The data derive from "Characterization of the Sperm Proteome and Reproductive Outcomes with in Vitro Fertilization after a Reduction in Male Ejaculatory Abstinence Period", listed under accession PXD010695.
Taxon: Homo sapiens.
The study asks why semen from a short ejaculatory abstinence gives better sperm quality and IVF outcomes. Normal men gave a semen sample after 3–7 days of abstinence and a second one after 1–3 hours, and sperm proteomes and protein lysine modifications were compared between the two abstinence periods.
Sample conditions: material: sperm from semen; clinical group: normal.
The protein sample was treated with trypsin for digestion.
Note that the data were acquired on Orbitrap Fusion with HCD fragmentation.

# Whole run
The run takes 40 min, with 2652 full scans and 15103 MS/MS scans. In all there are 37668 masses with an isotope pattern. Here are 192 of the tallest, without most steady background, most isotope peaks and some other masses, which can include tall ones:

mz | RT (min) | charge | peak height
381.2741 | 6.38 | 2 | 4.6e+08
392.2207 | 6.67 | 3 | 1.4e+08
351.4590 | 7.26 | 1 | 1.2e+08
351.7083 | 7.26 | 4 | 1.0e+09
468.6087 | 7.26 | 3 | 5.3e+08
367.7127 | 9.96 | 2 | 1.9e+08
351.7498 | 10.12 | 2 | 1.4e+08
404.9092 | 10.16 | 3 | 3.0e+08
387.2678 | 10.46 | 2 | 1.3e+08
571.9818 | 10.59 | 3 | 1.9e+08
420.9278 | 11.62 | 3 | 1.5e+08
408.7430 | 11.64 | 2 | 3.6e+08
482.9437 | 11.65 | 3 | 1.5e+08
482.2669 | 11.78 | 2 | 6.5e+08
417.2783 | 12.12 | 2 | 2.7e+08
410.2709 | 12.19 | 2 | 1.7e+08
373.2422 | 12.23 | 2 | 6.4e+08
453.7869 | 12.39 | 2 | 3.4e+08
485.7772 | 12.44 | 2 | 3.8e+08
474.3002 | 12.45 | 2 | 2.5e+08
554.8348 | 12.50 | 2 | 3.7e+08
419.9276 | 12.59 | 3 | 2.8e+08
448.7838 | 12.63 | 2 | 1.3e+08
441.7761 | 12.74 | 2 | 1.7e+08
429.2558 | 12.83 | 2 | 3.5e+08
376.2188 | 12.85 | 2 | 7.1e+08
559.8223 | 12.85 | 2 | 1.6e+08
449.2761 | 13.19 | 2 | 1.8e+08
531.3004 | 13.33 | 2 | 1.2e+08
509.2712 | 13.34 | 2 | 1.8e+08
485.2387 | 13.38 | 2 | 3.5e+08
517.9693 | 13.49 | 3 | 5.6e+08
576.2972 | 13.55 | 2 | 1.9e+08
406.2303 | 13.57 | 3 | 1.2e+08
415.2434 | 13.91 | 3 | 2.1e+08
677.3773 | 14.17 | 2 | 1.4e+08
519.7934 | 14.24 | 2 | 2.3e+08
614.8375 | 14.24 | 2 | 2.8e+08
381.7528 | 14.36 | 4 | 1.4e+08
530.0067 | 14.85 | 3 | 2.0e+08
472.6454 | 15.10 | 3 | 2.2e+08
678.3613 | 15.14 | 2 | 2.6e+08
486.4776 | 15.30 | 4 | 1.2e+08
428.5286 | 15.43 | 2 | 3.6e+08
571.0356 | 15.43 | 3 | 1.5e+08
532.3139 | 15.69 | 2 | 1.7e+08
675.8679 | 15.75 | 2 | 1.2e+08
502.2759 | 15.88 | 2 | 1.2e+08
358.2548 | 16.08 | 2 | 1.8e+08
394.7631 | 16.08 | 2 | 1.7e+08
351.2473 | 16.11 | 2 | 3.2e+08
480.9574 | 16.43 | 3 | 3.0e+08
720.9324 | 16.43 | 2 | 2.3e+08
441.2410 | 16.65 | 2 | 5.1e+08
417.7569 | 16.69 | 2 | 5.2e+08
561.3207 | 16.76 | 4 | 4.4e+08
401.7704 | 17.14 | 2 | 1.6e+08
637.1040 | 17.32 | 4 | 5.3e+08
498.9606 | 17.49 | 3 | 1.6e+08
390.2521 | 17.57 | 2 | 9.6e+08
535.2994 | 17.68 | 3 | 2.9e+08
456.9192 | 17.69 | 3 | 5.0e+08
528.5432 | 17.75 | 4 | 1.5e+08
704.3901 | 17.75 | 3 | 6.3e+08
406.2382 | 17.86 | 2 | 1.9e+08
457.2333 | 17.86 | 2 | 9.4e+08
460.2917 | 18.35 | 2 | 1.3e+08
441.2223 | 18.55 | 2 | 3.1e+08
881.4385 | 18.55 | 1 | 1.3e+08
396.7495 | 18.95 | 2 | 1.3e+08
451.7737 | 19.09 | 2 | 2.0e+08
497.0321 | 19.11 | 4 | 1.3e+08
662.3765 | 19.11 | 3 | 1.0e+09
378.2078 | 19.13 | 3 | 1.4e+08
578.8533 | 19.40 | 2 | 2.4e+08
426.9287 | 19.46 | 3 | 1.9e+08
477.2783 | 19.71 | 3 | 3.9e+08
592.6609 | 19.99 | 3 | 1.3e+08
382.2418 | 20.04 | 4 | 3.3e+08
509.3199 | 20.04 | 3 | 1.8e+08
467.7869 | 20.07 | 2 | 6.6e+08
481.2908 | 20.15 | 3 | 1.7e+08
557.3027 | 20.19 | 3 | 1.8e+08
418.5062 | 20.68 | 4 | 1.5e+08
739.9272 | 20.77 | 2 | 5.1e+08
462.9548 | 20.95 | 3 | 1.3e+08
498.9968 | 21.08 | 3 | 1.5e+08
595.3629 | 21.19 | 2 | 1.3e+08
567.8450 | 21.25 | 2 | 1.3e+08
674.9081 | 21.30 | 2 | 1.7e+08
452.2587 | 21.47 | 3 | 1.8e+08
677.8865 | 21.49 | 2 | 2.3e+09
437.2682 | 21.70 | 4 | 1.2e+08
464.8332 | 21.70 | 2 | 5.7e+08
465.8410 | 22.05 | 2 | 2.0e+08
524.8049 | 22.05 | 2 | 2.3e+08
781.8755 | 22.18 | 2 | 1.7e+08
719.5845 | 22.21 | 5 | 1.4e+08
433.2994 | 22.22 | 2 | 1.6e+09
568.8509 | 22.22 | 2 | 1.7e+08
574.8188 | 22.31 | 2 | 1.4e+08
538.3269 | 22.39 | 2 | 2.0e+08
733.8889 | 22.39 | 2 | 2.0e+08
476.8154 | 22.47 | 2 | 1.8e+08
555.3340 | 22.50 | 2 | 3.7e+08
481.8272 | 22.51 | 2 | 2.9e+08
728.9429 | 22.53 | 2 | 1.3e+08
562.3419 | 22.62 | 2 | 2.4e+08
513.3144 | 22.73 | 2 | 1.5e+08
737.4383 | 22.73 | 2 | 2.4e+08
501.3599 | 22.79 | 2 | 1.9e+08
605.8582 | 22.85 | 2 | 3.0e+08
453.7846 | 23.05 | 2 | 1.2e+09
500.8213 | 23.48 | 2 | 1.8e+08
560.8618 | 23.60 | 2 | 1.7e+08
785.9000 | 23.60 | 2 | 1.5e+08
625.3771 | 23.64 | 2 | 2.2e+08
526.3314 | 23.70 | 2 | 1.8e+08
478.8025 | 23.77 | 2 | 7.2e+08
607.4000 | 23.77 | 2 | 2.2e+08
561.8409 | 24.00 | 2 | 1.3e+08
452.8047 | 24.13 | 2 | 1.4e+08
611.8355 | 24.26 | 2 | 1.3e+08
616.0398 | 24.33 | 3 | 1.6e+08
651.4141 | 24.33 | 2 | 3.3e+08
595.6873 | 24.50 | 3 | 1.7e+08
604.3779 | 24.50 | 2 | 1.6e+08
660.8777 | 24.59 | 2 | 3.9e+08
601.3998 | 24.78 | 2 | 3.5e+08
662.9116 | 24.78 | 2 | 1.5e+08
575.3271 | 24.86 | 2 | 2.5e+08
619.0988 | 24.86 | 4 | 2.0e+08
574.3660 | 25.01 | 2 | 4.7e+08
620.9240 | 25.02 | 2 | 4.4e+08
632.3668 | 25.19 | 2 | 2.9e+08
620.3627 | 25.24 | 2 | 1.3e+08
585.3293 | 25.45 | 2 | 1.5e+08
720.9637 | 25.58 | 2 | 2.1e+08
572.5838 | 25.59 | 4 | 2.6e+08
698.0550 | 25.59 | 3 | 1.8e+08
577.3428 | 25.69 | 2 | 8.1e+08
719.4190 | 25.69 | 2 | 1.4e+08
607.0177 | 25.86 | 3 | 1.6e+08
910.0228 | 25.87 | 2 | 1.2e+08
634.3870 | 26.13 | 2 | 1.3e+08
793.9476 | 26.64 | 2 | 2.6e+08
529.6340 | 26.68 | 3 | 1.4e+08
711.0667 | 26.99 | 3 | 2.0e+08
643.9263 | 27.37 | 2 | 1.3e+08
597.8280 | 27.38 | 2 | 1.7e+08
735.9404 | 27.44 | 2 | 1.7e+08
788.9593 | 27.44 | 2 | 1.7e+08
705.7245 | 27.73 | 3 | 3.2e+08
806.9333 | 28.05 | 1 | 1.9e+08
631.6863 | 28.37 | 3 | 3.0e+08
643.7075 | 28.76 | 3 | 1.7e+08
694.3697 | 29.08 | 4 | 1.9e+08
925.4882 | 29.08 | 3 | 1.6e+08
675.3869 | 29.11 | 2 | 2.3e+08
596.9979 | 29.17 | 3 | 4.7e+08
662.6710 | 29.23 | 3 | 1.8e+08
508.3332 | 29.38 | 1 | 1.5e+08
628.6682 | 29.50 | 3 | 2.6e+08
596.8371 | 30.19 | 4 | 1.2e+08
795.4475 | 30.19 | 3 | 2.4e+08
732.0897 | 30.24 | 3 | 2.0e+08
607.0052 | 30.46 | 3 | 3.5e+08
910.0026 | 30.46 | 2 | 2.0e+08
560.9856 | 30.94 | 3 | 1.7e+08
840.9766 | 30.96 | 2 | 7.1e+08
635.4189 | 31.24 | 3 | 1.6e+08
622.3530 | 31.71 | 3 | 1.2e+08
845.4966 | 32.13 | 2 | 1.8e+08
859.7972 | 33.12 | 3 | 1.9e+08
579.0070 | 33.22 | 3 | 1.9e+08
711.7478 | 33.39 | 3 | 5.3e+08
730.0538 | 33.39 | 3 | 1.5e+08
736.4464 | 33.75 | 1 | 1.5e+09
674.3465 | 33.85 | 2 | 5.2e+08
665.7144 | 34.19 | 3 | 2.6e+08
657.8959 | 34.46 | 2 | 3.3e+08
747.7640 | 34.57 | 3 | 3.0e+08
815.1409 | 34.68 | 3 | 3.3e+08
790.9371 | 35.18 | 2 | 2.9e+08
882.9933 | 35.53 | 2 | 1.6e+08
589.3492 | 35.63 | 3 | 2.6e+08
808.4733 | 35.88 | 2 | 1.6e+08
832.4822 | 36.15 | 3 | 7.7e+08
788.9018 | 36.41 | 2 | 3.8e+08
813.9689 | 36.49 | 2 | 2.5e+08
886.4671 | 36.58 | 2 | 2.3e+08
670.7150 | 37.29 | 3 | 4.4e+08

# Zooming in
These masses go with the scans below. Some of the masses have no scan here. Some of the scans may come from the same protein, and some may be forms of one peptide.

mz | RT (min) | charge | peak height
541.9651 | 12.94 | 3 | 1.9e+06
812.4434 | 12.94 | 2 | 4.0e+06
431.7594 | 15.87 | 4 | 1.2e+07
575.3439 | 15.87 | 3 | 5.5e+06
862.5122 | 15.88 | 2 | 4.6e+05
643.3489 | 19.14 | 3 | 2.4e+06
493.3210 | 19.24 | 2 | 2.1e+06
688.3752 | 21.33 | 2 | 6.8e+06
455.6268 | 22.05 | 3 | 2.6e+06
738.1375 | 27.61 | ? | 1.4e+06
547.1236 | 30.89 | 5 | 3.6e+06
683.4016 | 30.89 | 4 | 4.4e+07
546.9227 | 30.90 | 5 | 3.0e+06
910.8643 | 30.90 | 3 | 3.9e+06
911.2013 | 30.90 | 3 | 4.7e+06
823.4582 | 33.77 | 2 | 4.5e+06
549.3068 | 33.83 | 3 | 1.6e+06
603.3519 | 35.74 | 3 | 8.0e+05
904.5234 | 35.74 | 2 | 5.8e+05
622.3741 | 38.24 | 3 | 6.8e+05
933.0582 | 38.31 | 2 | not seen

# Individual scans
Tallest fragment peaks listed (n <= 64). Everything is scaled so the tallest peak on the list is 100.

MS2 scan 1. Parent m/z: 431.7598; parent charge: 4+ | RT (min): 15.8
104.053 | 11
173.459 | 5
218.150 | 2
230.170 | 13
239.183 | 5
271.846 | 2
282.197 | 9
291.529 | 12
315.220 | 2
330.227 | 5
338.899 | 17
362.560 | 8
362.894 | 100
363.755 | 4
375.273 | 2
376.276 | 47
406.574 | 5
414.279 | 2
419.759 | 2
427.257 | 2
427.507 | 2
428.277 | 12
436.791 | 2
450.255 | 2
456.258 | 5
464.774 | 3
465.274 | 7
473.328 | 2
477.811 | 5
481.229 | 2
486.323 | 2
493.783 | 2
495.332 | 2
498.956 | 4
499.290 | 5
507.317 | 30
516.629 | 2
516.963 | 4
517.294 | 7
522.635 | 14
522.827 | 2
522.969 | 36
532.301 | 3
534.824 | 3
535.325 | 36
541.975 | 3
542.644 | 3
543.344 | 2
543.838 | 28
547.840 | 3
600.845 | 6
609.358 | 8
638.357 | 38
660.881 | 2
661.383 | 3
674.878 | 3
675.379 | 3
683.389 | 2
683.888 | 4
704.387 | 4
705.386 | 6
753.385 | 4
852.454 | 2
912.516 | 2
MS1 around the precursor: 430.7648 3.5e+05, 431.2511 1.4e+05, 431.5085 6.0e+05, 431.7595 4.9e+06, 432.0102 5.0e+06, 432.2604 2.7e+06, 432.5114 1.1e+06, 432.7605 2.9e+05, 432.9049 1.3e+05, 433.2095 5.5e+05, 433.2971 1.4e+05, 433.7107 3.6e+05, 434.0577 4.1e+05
Top hit: (+229.16)-RK(+229.16)EVDMMK(+229.16) - 0.99
Identified fragments: Imm-M (104.053), whole tag (230.170), b3³⁺ (291.529), b5³⁺ (362.894), b2-NH3²⁺ (363.755), y1 (376.276), b6³⁺ (406.574), p-H2O⁴⁺ (427.257), p-NH3⁴⁺ (427.507), b3-NH3²⁺ (428.277), b3²⁺ (436.791), b7³⁺ (450.255), b4-NH3²⁺ (477.811), b4²⁺ (486.323), y2 (507.317), b5-NH3²⁺ (535.325), b5²⁺ (543.838), b6-NH3²⁺ (600.845), b6²⁺ (609.358), y3 (638.357), y7-H2O²⁺ (660.881), y7-H2O²⁺ M+1 (661.383), b7²⁺ (674.878), b7²⁺ M+1 (675.379), y4 (753.385), y5 (852.454)

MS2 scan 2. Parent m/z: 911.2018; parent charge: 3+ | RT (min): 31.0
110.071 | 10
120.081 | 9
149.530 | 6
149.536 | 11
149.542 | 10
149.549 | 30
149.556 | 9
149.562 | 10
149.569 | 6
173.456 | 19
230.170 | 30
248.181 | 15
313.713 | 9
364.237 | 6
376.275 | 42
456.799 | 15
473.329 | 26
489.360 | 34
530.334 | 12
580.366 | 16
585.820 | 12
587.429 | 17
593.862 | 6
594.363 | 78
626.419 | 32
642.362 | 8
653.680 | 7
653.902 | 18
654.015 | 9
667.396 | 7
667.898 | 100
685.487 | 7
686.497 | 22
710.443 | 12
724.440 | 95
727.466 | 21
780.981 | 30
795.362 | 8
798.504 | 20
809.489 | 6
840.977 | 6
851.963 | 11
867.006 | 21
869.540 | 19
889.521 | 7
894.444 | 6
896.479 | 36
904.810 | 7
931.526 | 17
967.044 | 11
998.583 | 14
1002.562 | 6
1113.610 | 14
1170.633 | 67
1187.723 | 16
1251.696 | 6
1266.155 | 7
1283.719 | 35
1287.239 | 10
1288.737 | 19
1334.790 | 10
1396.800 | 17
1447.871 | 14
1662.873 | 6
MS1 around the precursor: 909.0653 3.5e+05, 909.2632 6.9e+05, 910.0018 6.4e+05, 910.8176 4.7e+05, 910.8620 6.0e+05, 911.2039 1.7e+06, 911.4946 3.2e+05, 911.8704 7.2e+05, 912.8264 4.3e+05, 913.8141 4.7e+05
Top hit: (+229.16)-K(+229.16)VPEFQFLIGDEAATHLK(+229.16) picked at isotope +1 - 0.99
Identified fragments: Imm-H (110.071), Imm-F (120.081), whole tag (230.170), y3²⁺ (313.713), y4²⁺ (364.237), y1 (376.275), b4²⁺ (456.799), y2 (489.360), b5²⁺ (530.334), y9²⁺ (585.820), b1 (587.429), b6²⁺ (594.363), y3 (626.419), y10²⁺ (642.362), b7²⁺ (667.898), b2 (686.497), y4-NH3 (710.443), b8²⁺ (724.440), y4 (727.466), b9²⁺ (780.981), y5 (798.504), b10²⁺ (809.489), b11²⁺ (867.006), y6 (869.540), b12²⁺ (931.526), b13²⁺ (967.044), y7 (998.583), b14²⁺ (1002.562), y8 (1113.610), y9 (1170.633), b6 (1187.723), y10 (1283.719), b7 (1334.790), y11 (1396.800), b8 (1447.871)

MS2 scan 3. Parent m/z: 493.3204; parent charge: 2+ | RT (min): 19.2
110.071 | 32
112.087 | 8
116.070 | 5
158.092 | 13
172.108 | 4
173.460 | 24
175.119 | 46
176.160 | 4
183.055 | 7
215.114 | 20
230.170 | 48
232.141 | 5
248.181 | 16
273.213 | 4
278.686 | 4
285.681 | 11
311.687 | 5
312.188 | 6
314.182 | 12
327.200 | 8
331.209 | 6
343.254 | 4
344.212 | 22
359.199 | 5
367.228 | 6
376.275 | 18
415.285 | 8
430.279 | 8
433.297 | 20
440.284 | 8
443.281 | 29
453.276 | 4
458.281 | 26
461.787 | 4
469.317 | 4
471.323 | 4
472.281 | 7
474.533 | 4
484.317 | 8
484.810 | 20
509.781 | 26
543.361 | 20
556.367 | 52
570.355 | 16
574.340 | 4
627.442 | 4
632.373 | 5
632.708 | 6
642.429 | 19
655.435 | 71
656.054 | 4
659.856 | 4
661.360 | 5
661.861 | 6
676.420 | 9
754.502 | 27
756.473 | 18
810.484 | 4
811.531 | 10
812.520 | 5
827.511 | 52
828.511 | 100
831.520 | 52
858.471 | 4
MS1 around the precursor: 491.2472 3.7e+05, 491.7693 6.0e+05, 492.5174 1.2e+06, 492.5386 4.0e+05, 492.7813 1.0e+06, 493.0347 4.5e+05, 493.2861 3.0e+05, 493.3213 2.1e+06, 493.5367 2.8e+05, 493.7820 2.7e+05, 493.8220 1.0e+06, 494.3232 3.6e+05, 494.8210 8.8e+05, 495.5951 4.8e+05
Top hit: (+229.16)-NVLVVGR - 0.99
Identified fragments: Imm-R-NH3 (112.087), y1-NH3 (158.092), y1 (175.119), y2-NH3 (215.114), whole tag (230.170), y2 (232.141), y3-NH3 (314.182), y3 (331.209), b1 (344.212), a2 (415.285), y4 (430.279), b2 (443.281), p-H2O²⁺ (484.317), p-NH3²⁺ (484.810), y5 (543.361), b3 (556.367), a4 (627.442), y6 (642.429), b4 (655.435), b5 (754.502), b6 (811.531)

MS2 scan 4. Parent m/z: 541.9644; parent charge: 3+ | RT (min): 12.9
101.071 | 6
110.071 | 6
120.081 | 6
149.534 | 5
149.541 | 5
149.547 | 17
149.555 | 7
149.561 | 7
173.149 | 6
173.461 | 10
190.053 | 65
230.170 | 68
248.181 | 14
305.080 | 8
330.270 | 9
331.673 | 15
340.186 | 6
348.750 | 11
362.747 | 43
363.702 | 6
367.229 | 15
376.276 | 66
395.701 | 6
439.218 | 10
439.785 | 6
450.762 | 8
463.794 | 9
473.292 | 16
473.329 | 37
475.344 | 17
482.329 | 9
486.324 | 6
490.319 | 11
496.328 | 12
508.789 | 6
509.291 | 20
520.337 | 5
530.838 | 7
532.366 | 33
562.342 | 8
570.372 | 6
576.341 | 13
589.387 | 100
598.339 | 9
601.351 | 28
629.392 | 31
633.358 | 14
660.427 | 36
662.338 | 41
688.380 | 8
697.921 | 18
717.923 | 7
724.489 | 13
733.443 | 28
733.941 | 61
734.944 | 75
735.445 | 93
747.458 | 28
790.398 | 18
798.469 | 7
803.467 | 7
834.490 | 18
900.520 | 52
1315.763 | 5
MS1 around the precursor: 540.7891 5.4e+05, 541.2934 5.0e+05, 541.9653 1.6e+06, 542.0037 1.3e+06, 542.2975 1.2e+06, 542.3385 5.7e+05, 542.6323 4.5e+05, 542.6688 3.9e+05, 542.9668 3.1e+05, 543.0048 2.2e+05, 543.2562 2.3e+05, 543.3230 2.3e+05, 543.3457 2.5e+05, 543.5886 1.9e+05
Top hit: (+42.01)-M(+15.99)DK(+229.16)QSSAGGVK(+229.16) - 0.99
Identified fragments: Imm-Q (101.071), b1 (190.053), whole tag (230.170), b2 (305.080), b3²⁺ (331.673), y1 (376.276), b4²⁺ (395.701), b5²⁺ (439.218), y2 (475.344), y3 (532.366), y4 (589.387), b3-CH4SO (598.339), internal DK(+229.16)Q (601.351), y5 (660.427), b3 (662.338), internal DK(+229.16)QS (688.380), y10²⁺ (717.923), y6 (747.458), b4 (790.398), y7 (834.490)

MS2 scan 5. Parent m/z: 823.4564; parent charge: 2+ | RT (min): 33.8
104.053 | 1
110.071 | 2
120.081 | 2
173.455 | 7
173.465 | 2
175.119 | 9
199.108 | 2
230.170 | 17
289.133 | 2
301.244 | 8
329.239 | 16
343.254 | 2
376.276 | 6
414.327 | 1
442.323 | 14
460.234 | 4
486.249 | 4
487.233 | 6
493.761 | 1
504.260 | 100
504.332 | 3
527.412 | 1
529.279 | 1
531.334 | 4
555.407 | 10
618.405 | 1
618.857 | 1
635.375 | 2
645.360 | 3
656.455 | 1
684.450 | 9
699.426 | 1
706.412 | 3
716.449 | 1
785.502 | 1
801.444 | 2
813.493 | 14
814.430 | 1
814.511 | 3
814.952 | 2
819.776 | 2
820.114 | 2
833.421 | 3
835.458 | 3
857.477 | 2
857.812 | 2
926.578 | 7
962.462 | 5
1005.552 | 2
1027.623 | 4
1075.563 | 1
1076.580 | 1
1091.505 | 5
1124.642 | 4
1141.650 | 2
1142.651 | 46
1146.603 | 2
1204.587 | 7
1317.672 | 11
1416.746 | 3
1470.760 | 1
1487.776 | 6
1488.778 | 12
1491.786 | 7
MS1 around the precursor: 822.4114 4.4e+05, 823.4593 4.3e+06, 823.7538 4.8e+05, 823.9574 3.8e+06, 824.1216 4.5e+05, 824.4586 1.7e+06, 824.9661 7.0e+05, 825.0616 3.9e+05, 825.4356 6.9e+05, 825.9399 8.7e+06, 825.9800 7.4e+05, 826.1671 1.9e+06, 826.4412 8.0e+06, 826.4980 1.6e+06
Top hit: (+229.16)-VLLEELTDPTMR - 0.99
Identified fragments: Imm-M (104.053), y1 (175.119), internal PT (199.108), whole tag (230.170), y2-NH3 (289.133), a1 (301.244), b1 (329.239), a2 (414.327), b2 (442.323), y4-H2O (486.249), y4-NH3 (487.233), y4 (504.260), a3 (527.412), b3 (555.407), a4 (656.455), b4 (684.450), a5 (785.502), b5 (813.493), y7 (833.421), b6 (926.578), y8 (962.462), b7 (1027.623), y9 (1091.505), b8-H2O (1124.642), b8 (1142.651), y10 (1204.587), y11 (1317.672)

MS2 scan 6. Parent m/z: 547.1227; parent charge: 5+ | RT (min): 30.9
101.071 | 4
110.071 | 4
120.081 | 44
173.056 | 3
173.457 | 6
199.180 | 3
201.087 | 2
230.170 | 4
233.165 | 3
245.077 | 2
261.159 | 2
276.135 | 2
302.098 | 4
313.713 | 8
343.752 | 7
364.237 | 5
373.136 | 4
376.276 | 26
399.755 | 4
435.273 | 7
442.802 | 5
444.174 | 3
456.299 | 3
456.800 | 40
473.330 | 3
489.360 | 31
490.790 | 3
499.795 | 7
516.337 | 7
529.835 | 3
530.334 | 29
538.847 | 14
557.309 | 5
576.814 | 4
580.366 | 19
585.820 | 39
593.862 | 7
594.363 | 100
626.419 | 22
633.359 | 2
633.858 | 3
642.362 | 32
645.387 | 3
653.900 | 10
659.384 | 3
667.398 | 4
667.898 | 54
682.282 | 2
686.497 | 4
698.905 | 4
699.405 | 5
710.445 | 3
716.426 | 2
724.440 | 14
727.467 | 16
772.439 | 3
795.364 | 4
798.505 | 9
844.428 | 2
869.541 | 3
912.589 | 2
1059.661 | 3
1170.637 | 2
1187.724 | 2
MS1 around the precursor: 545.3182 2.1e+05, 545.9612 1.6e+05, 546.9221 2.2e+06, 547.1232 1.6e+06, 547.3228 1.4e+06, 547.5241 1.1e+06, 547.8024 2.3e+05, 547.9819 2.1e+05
Top hit: (+229.16)-K(+229.16)VPEFQFLIGDEAATHLK(+229.16) picked at isotope +1 - 0.99
Identified fragments: Imm-Q (101.071), Imm-H (110.071), Imm-F (120.081), internal GD (173.056), internal EA (201.087), whole tag (230.170), internal FL-CO (233.165), internal DE (245.077), internal FL (261.159), internal FQ (276.135), internal GDE (302.098), y3²⁺ (313.713), b2²⁺ (343.752), y4²⁺ (364.237), internal GDEA (373.136), y1 (376.276), y5²⁺ (399.755), y6²⁺ (435.273), b4²⁺ (456.800), y2 (489.360), y7-H2O²⁺ (490.790), y7²⁺ (499.795), b5²⁺ (530.334), y8²⁺ (557.309), y9-H2O²⁺ (576.814), y9²⁺ (585.820), b6²⁺ (594.363), y3 (626.419), y10-H2O²⁺ (633.359), y10-H2O²⁺ M+1 (633.858), y10²⁺ (642.362), b7-NH3²⁺ (659.384), b7²⁺ (667.898), b2 (686.497), y11²⁺ (698.905), y11²⁺ M+1 (699.405), y4-NH3 (710.445), b8²⁺ (724.440), y4 (727.467), y12²⁺ (772.439), y5 (798.505), y6 (869.541), b4 (912.589), b5 (1059.661), y9 (1170.637), b6 (1187.724)

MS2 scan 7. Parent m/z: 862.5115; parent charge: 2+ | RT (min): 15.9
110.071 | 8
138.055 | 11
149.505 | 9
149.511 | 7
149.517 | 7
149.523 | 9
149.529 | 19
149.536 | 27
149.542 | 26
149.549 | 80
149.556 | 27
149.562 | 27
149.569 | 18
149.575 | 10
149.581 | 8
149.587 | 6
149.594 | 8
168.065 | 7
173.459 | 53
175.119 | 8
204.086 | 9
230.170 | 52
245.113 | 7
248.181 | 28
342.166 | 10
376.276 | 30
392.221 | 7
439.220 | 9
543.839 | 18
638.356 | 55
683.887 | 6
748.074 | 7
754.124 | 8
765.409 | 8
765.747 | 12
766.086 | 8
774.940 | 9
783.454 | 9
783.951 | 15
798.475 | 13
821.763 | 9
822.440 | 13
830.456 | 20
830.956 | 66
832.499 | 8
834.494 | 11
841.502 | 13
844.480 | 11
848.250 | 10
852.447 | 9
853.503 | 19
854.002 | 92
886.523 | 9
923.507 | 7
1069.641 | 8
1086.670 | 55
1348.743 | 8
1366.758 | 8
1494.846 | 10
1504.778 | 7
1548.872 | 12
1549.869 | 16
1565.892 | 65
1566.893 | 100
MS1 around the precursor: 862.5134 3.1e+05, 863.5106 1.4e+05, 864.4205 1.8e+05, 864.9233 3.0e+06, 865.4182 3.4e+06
Same neutral mass as scan 1, at another charge and at about the same time. Recurring here: scan 1's b5²⁺, y1, y3 and y5.
Top hit: (+229.16)-RK(+229.16)EVDMMK(+229.16) - 0.75; none of these - 0.25
Identified fragments: whole tag (230.170), y1 (376.276), b5²⁺ (543.839), y3 (638.356), y5 (852.447), p-H2O²⁺ (853.503), p-NH3²⁺ (854.002), b5-NH3 (1069.641), b5 (1086.670), b7 (1348.743)

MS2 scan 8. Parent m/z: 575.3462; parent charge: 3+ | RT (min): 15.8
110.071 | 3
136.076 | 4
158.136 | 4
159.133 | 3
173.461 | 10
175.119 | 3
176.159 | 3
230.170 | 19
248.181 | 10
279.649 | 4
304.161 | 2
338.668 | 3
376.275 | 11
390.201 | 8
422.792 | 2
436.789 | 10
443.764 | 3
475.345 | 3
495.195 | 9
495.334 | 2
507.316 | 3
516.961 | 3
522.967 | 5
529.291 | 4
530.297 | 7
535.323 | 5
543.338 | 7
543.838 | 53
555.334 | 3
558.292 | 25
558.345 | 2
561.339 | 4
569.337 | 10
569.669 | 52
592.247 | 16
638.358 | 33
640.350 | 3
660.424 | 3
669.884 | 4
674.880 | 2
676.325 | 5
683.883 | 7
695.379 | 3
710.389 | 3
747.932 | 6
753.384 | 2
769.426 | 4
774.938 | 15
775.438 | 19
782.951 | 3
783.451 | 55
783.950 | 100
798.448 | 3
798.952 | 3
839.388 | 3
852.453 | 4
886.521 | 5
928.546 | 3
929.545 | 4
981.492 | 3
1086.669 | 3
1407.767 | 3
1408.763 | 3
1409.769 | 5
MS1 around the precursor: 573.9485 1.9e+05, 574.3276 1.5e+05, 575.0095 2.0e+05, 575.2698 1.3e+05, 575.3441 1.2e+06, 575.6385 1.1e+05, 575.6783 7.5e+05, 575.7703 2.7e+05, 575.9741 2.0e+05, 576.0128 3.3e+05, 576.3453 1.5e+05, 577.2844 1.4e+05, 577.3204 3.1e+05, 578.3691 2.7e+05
The same neutral mass as scan 1, at another charge and at about the same time. The peaks in common include that scan's b3²⁺, b5²⁺, b7²⁺, y1, y2, y3, y4 and y5.
Top hit: (+229.16)-RK(+229.16)EVDMMK(+229.16) - 0.99
Identified fragments: whole tag (230.170), y1 (376.275), b3²⁺ (436.789), y2 (507.316), b5-NH3²⁺ (535.323), b5²⁺ (543.838), p-H2O³⁺ (569.337), p-NH3³⁺ (569.669), y3 (638.358), y7²⁺ (669.884), b7²⁺ (674.880), y4 (753.384), y5 (852.453), y6 (981.492), b5 (1086.669)

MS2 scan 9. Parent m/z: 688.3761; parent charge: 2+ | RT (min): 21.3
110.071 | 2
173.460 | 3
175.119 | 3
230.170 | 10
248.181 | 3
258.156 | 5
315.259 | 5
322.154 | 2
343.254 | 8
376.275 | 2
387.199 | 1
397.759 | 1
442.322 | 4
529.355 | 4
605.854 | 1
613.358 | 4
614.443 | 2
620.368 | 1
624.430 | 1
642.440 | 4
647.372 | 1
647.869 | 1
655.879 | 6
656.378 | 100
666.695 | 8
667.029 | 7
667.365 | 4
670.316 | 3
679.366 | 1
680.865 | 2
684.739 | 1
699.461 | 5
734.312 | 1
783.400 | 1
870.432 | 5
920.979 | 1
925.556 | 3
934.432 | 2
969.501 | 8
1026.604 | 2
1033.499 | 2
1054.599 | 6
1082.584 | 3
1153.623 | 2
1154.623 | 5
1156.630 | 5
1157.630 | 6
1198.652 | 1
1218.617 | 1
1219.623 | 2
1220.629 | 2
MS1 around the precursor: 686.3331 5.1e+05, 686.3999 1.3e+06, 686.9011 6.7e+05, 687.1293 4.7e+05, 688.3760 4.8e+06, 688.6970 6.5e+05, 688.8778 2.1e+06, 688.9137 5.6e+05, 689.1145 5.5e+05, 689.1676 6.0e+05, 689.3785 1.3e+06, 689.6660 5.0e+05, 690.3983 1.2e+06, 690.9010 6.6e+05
Top hit: (+229.16)-IVSIGPEEM(+15.99)R - 0.99
Identified fragments: y1 (175.119), whole tag (230.170), y2-CH4SO (258.156), a1 (315.259), y2 (322.154), b1 (343.254), y3-CH4SO (387.199), b2 (442.322), b3 (529.355), a4 (614.443), b4-H2O (624.430), b4 (642.440), p-CH4SO²⁺ (656.378), y6-CH4SO (670.316), p-H2O²⁺ (679.366), b5 (699.461), y6 (734.312), y7-CH4SO (783.400), y8-CH4SO (870.432), b7 (925.556), y8 (934.432), y9-CH4SO (969.501), a8 (1026.604), y9 (1033.499), b8 (1054.599)

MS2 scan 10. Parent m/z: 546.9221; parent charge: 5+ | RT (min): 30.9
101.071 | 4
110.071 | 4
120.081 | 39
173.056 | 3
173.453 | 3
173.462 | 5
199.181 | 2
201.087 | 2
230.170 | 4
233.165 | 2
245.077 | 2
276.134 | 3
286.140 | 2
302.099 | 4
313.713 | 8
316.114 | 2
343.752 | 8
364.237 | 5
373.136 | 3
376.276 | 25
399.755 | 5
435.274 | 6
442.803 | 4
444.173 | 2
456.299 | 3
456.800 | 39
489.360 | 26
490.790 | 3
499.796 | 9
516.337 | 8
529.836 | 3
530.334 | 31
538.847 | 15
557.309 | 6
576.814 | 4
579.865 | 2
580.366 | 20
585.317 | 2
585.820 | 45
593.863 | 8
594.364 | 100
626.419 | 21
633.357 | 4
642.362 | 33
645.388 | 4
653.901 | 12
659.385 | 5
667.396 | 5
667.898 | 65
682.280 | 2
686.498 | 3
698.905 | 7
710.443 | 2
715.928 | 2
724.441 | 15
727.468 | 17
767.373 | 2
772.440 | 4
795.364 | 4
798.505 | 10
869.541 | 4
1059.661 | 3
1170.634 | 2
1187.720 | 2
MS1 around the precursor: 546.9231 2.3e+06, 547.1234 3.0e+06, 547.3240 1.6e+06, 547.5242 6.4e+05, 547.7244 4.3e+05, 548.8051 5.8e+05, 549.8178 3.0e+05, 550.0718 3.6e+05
Top hit: (+229.16)-K(+229.16)VPEFQFLIGDEAATHLK(+229.16) - 0.99
Identified fragments: Imm-Q (101.071), Imm-H (110.071), Imm-F (120.081), internal GD (173.056), internal EA (201.087), whole tag (230.170), internal DE (245.077), internal FQ (276.134), internal IGD (286.140), internal GDE (302.099), y3²⁺ (313.713), internal DEA (316.114), b2²⁺ (343.752), y4²⁺ (364.237), internal GDEA (373.136), y1 (376.276), y5²⁺ (399.755), y6²⁺ (435.274), b4²⁺ (456.800), y2 (489.360), y7-H2O²⁺ (490.790), y7²⁺ (499.796), b5²⁺ (530.334), y8²⁺ (557.309), y9-H2O²⁺ (576.814), y9²⁺ (585.820), b6²⁺ (594.364), y3 (626.419), y10-H2O²⁺ (633.357), y10²⁺ (642.362), b7-NH3²⁺ (659.385), b7²⁺ (667.898), b2 (686.498), y11²⁺ (698.905), y4-NH3 (710.443), b8-NH3²⁺ (715.928), b8²⁺ (724.441), y4 (727.468), y12²⁺ (772.440), y5 (798.505), y6 (869.541), b5 (1059.661), y9 (1170.634), b6 (1187.720)

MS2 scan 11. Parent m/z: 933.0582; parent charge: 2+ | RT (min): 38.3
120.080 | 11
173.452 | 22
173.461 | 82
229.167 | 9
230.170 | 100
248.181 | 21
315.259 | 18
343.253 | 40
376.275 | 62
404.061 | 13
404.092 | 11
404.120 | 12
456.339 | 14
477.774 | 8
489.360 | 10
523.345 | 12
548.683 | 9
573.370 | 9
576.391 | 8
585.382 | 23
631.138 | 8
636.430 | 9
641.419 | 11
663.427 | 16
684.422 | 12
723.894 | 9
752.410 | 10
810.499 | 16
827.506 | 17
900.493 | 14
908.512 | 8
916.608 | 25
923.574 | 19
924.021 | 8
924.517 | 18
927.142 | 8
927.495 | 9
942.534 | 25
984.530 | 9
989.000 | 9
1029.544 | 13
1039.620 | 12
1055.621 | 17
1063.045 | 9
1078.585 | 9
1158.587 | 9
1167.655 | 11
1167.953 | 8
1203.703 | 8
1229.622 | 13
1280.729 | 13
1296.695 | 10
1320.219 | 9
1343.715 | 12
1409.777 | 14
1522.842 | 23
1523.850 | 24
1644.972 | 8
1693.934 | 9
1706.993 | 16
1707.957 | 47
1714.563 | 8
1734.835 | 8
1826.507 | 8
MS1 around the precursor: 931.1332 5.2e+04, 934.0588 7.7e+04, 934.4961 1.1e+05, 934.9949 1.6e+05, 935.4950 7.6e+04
Top hit: (+229.16)-ILEIEDLFSSLK(+229.16) - 0.99
Identified fragments: Imm-F (120.080), whole tag (230.170), a1 (315.259), b1 (343.253), y1 (376.275), b2 (456.339), y2 (489.360), y3 (576.391), b3 (585.382), y4 (663.427), y5 (810.499), b5 (827.506), y6 (923.574), b6-H2O (924.517), b6 (942.534), b7 (1055.621), y8 (1167.655), y9 (1280.729), y10 (1409.777), y11 (1522.842), y11 M+1 (1523.850)

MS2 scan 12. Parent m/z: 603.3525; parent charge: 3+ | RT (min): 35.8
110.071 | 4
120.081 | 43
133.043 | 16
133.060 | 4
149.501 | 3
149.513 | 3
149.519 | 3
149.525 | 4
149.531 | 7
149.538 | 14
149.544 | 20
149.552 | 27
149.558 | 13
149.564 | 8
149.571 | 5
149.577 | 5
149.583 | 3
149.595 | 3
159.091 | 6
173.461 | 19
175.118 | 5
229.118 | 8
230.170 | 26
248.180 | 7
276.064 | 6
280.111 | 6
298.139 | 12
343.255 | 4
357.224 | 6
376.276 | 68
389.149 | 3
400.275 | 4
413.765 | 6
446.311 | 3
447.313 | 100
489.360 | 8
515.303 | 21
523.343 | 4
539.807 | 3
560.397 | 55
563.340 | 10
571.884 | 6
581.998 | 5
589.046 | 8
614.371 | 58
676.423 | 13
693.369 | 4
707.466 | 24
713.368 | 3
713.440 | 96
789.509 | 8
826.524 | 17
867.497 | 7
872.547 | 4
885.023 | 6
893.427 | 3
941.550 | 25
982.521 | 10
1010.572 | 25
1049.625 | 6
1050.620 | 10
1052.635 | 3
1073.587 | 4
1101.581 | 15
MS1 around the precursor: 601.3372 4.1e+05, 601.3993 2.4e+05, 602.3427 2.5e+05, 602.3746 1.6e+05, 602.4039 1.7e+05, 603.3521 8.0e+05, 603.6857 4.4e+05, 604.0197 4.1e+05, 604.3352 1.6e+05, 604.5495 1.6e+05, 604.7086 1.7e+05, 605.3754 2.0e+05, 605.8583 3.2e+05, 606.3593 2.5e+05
Top hit: (+229.16)-AVDVVLDC(+57.02)FLAK(+229.16) - 0.99
Identified fragments: Imm-F (120.081), Imm-C(cam) (133.043), internal LD (229.118), whole tag (230.170), internal DC(+57.02) (276.064), y1 (376.276), internal LDC(+57.02) (389.149), b2 (400.275), y2 (447.313), b3 (515.303), y3 (560.397), b4 (614.371), y4 (707.466), b5 (713.440), b6 (826.524), y5 (867.497), b7 (941.550), y6 (982.521), a8 (1073.587), b8 (1101.581)

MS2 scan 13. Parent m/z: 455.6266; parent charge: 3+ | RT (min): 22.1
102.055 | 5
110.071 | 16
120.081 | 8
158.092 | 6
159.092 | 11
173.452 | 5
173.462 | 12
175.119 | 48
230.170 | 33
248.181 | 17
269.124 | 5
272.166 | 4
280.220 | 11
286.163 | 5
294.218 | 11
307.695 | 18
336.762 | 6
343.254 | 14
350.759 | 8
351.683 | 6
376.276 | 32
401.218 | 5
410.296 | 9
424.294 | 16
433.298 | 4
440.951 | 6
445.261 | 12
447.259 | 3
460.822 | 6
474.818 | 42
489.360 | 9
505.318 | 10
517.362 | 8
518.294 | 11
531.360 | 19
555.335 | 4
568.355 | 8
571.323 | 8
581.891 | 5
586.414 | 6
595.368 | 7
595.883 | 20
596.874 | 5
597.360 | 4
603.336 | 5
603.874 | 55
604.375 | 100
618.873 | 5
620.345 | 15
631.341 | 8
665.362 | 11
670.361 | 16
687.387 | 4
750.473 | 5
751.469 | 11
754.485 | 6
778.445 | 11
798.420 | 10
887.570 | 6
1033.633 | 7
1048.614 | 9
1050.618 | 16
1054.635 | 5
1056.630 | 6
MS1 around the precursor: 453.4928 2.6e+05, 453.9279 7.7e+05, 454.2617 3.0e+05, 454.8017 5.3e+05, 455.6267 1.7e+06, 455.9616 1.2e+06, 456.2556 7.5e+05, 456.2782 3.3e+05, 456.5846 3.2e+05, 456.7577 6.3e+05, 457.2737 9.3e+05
Top hit: (+229.16)-K(+229.16)LFTIER - 0.99
Identified fragments: Imm-E (102.055), Imm-F (120.081), y1-NH3 (158.092), y1 (175.119), whole tag (230.170), b1²⁺ (294.218), b2²⁺ (350.759), b3²⁺ (424.294), b4²⁺ (474.818), y4 (518.294), b5²⁺ (531.360), b6²⁺ (595.883), y5 (665.362), y6 (778.445)

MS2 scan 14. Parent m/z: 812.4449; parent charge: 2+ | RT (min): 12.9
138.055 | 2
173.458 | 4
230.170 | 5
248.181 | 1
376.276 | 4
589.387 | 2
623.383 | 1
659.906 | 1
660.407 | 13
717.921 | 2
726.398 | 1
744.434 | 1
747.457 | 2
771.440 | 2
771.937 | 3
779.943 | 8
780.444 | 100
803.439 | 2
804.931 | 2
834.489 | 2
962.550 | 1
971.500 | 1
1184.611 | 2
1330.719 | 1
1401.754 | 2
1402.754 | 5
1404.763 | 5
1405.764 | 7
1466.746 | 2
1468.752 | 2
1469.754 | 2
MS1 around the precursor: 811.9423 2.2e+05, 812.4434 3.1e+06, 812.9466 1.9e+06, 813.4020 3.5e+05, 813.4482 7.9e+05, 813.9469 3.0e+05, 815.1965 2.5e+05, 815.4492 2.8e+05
Same neutral mass as scan 4, at another charge and at about the same time. Recurring here: that scan's y1, y4, y6, y7 and y10²⁺.
Top hit: (+42.01)-M(+15.99)DK(+229.16)QSSAGGVK(+229.16) - 0.90
Identified fragments: whole tag (230.170), y1 (376.276), y4 (589.387), y9²⁺ (660.407), y10²⁺ (717.921), b4-CH4SO (726.398), y6 (747.457), p-CH4SO²⁺ (780.444), p-H2O²⁺ (803.439), y7 (834.489), y8 (962.550), b7-CH4SO (971.500), b10-CH4SO (1184.611)

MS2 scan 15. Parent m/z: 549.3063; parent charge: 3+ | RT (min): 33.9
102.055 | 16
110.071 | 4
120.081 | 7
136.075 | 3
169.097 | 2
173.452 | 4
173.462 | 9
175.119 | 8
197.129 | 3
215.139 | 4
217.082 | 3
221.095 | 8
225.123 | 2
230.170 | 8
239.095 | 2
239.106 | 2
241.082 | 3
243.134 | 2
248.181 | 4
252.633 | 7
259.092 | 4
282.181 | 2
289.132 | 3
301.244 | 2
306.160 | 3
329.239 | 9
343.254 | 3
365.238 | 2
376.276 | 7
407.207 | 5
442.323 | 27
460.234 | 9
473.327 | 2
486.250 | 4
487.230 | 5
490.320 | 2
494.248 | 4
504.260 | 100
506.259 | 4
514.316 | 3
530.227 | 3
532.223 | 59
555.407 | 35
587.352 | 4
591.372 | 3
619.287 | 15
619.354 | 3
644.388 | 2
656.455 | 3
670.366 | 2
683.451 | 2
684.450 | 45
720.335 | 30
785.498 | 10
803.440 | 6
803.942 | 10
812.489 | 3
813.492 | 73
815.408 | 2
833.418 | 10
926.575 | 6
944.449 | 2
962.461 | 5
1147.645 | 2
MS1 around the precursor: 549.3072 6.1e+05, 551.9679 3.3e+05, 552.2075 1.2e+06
The same neutral mass as scan 5, at another charge and at about the same time. Shared peaks include that scan's b3, b4, b5, b6, y1, y4, y7 and y8.
Top hit: (+229.16)-VLLEELTDPTMR - 0.99
Identified fragments: Imm-E (102.055), y1 (175.119), internal LT-H2O (197.129), internal LT (215.139), internal TD (217.082), internal LE-H2O (225.123), whole tag (230.170), internal EE-H2O (241.082), internal LE (243.134), y4²⁺ (252.633), internal EE (259.092), y2-NH3 (289.132), a1 (301.244), y2 (306.160), b1 (329.239), y3 (407.207), b2 (442.323), y4-H2O (486.250), y4-NH3 (487.230), y4 (504.260), b3 (555.407), y5 (619.287), a4 (656.455), b4 (684.450), y6 (720.335), a5 (785.498), b5 (813.492), y7-H2O (815.408), y7 (833.418), b6 (926.575), y8-H2O (944.449), y8 (962.461)

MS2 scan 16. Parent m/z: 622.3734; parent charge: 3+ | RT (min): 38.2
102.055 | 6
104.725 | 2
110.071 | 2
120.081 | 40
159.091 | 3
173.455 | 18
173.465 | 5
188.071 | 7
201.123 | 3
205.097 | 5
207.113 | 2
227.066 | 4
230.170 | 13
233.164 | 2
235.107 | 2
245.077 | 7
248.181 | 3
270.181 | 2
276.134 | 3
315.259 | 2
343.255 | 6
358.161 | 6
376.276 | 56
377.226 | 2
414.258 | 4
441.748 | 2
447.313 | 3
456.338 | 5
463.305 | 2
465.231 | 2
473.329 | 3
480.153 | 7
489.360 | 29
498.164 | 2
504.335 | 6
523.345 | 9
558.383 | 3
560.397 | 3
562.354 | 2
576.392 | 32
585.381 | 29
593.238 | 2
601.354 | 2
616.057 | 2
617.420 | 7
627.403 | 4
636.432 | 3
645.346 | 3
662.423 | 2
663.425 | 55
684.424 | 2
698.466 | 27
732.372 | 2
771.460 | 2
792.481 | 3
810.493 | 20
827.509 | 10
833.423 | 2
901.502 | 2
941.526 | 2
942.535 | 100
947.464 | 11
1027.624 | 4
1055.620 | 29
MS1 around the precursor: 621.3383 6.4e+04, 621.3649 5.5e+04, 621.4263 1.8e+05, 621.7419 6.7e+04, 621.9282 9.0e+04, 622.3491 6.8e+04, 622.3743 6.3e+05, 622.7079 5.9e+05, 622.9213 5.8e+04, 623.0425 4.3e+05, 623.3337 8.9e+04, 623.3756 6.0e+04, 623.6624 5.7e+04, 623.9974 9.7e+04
The same neutral mass as scan 11, at another charge and at about the same time. Recurring here: that scan's b5, b6, b7, y1, y2, y3, y4 and y5.
Top hit: (+229.16)-ILEIEDLFSSLK(+229.16) - 0.99
Identified fragments: Imm-E (102.055), Imm-F (120.081), internal SL (201.123), internal FS-CO (207.113), internal ED-H2O (227.066), whole tag (230.170), internal FS (235.107), internal ED (245.077), a1 (315.259), b1 (343.255), internal IED (358.161), y1 (376.276), b2 (456.338), y2 (489.360), y3-H2O (558.383), y3 (576.392), b3 (585.381), y4 (663.425), b4 (698.466), y5-H2O (792.481), y5 (810.493), b5 (827.509), b6 (942.535), a7 (1027.624), b7 (1055.620)

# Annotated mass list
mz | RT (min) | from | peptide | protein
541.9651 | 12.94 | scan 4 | (+42.01)-M(+15.99)DK(+229.16)QSSAGGVK(+229.16) | SPANXA1 (or a close relative)
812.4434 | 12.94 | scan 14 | (+42.01)-M(+15.99)DK(+229.16)QSSAGGVK(+229.16) | SPANXA1 (or a close relative)
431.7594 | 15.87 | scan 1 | (+229.16)-RK(+229.16)EVDMMK(+229.16) | DDAH1
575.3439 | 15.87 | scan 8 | (+229.16)-RK(+229.16)EVDMMK(+229.16) | DDAH1
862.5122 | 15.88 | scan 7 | (+229.16)-RK(+229.16)EVDMMK(+229.16) (uncertain) | DDAH1, if the peptide is right
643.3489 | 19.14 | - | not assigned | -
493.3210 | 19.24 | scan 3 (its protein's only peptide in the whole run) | (+229.16)-NVLVVGR | SH3BP4 (rests on one peptide)
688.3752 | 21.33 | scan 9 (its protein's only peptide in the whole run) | (+229.16)-IVSIGPEEM(+15.99)R | FNDC8 (rests on one peptide)
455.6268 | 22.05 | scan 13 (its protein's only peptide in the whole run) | (+229.16)-K(+229.16)LFTIER | ELP4 (rests on one peptide)
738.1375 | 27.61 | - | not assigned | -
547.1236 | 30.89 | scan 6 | (+229.16)-K(+229.16)VPEFQFLIGDEAATHLK(+229.16) picked at isotope +1 | MPI
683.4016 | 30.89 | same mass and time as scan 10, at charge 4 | (+229.16)-K(+229.16)VPEFQFLIGDEAATHLK(+229.16) | MPI
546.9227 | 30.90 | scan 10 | (+229.16)-K(+229.16)VPEFQFLIGDEAATHLK(+229.16) | MPI
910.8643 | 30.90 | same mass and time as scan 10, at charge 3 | (+229.16)-K(+229.16)VPEFQFLIGDEAATHLK(+229.16) | MPI
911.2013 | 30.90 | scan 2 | (+229.16)-K(+229.16)VPEFQFLIGDEAATHLK(+229.16) picked at isotope +1 | MPI
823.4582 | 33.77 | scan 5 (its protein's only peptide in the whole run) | (+229.16)-VLLEELTDPTMR | ANKS1A (rests on one peptide)
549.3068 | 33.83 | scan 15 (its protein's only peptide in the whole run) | (+229.16)-VLLEELTDPTMR | ANKS1A (rests on one peptide)
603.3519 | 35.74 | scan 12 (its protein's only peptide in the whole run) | (+229.16)-AVDVVLDC(+57.02)FLAK(+229.16) | TAPBPL (rests on one peptide)
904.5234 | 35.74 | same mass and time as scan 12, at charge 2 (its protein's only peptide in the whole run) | (+229.16)-AVDVVLDC(+57.02)FLAK(+229.16) | TAPBPL (rests on one peptide)
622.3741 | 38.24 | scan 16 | (+229.16)-ILEIEDLFSSLK(+229.16) | PALS1
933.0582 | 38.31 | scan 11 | (+229.16)-ILEIEDLFSSLK(+229.16) | PALS1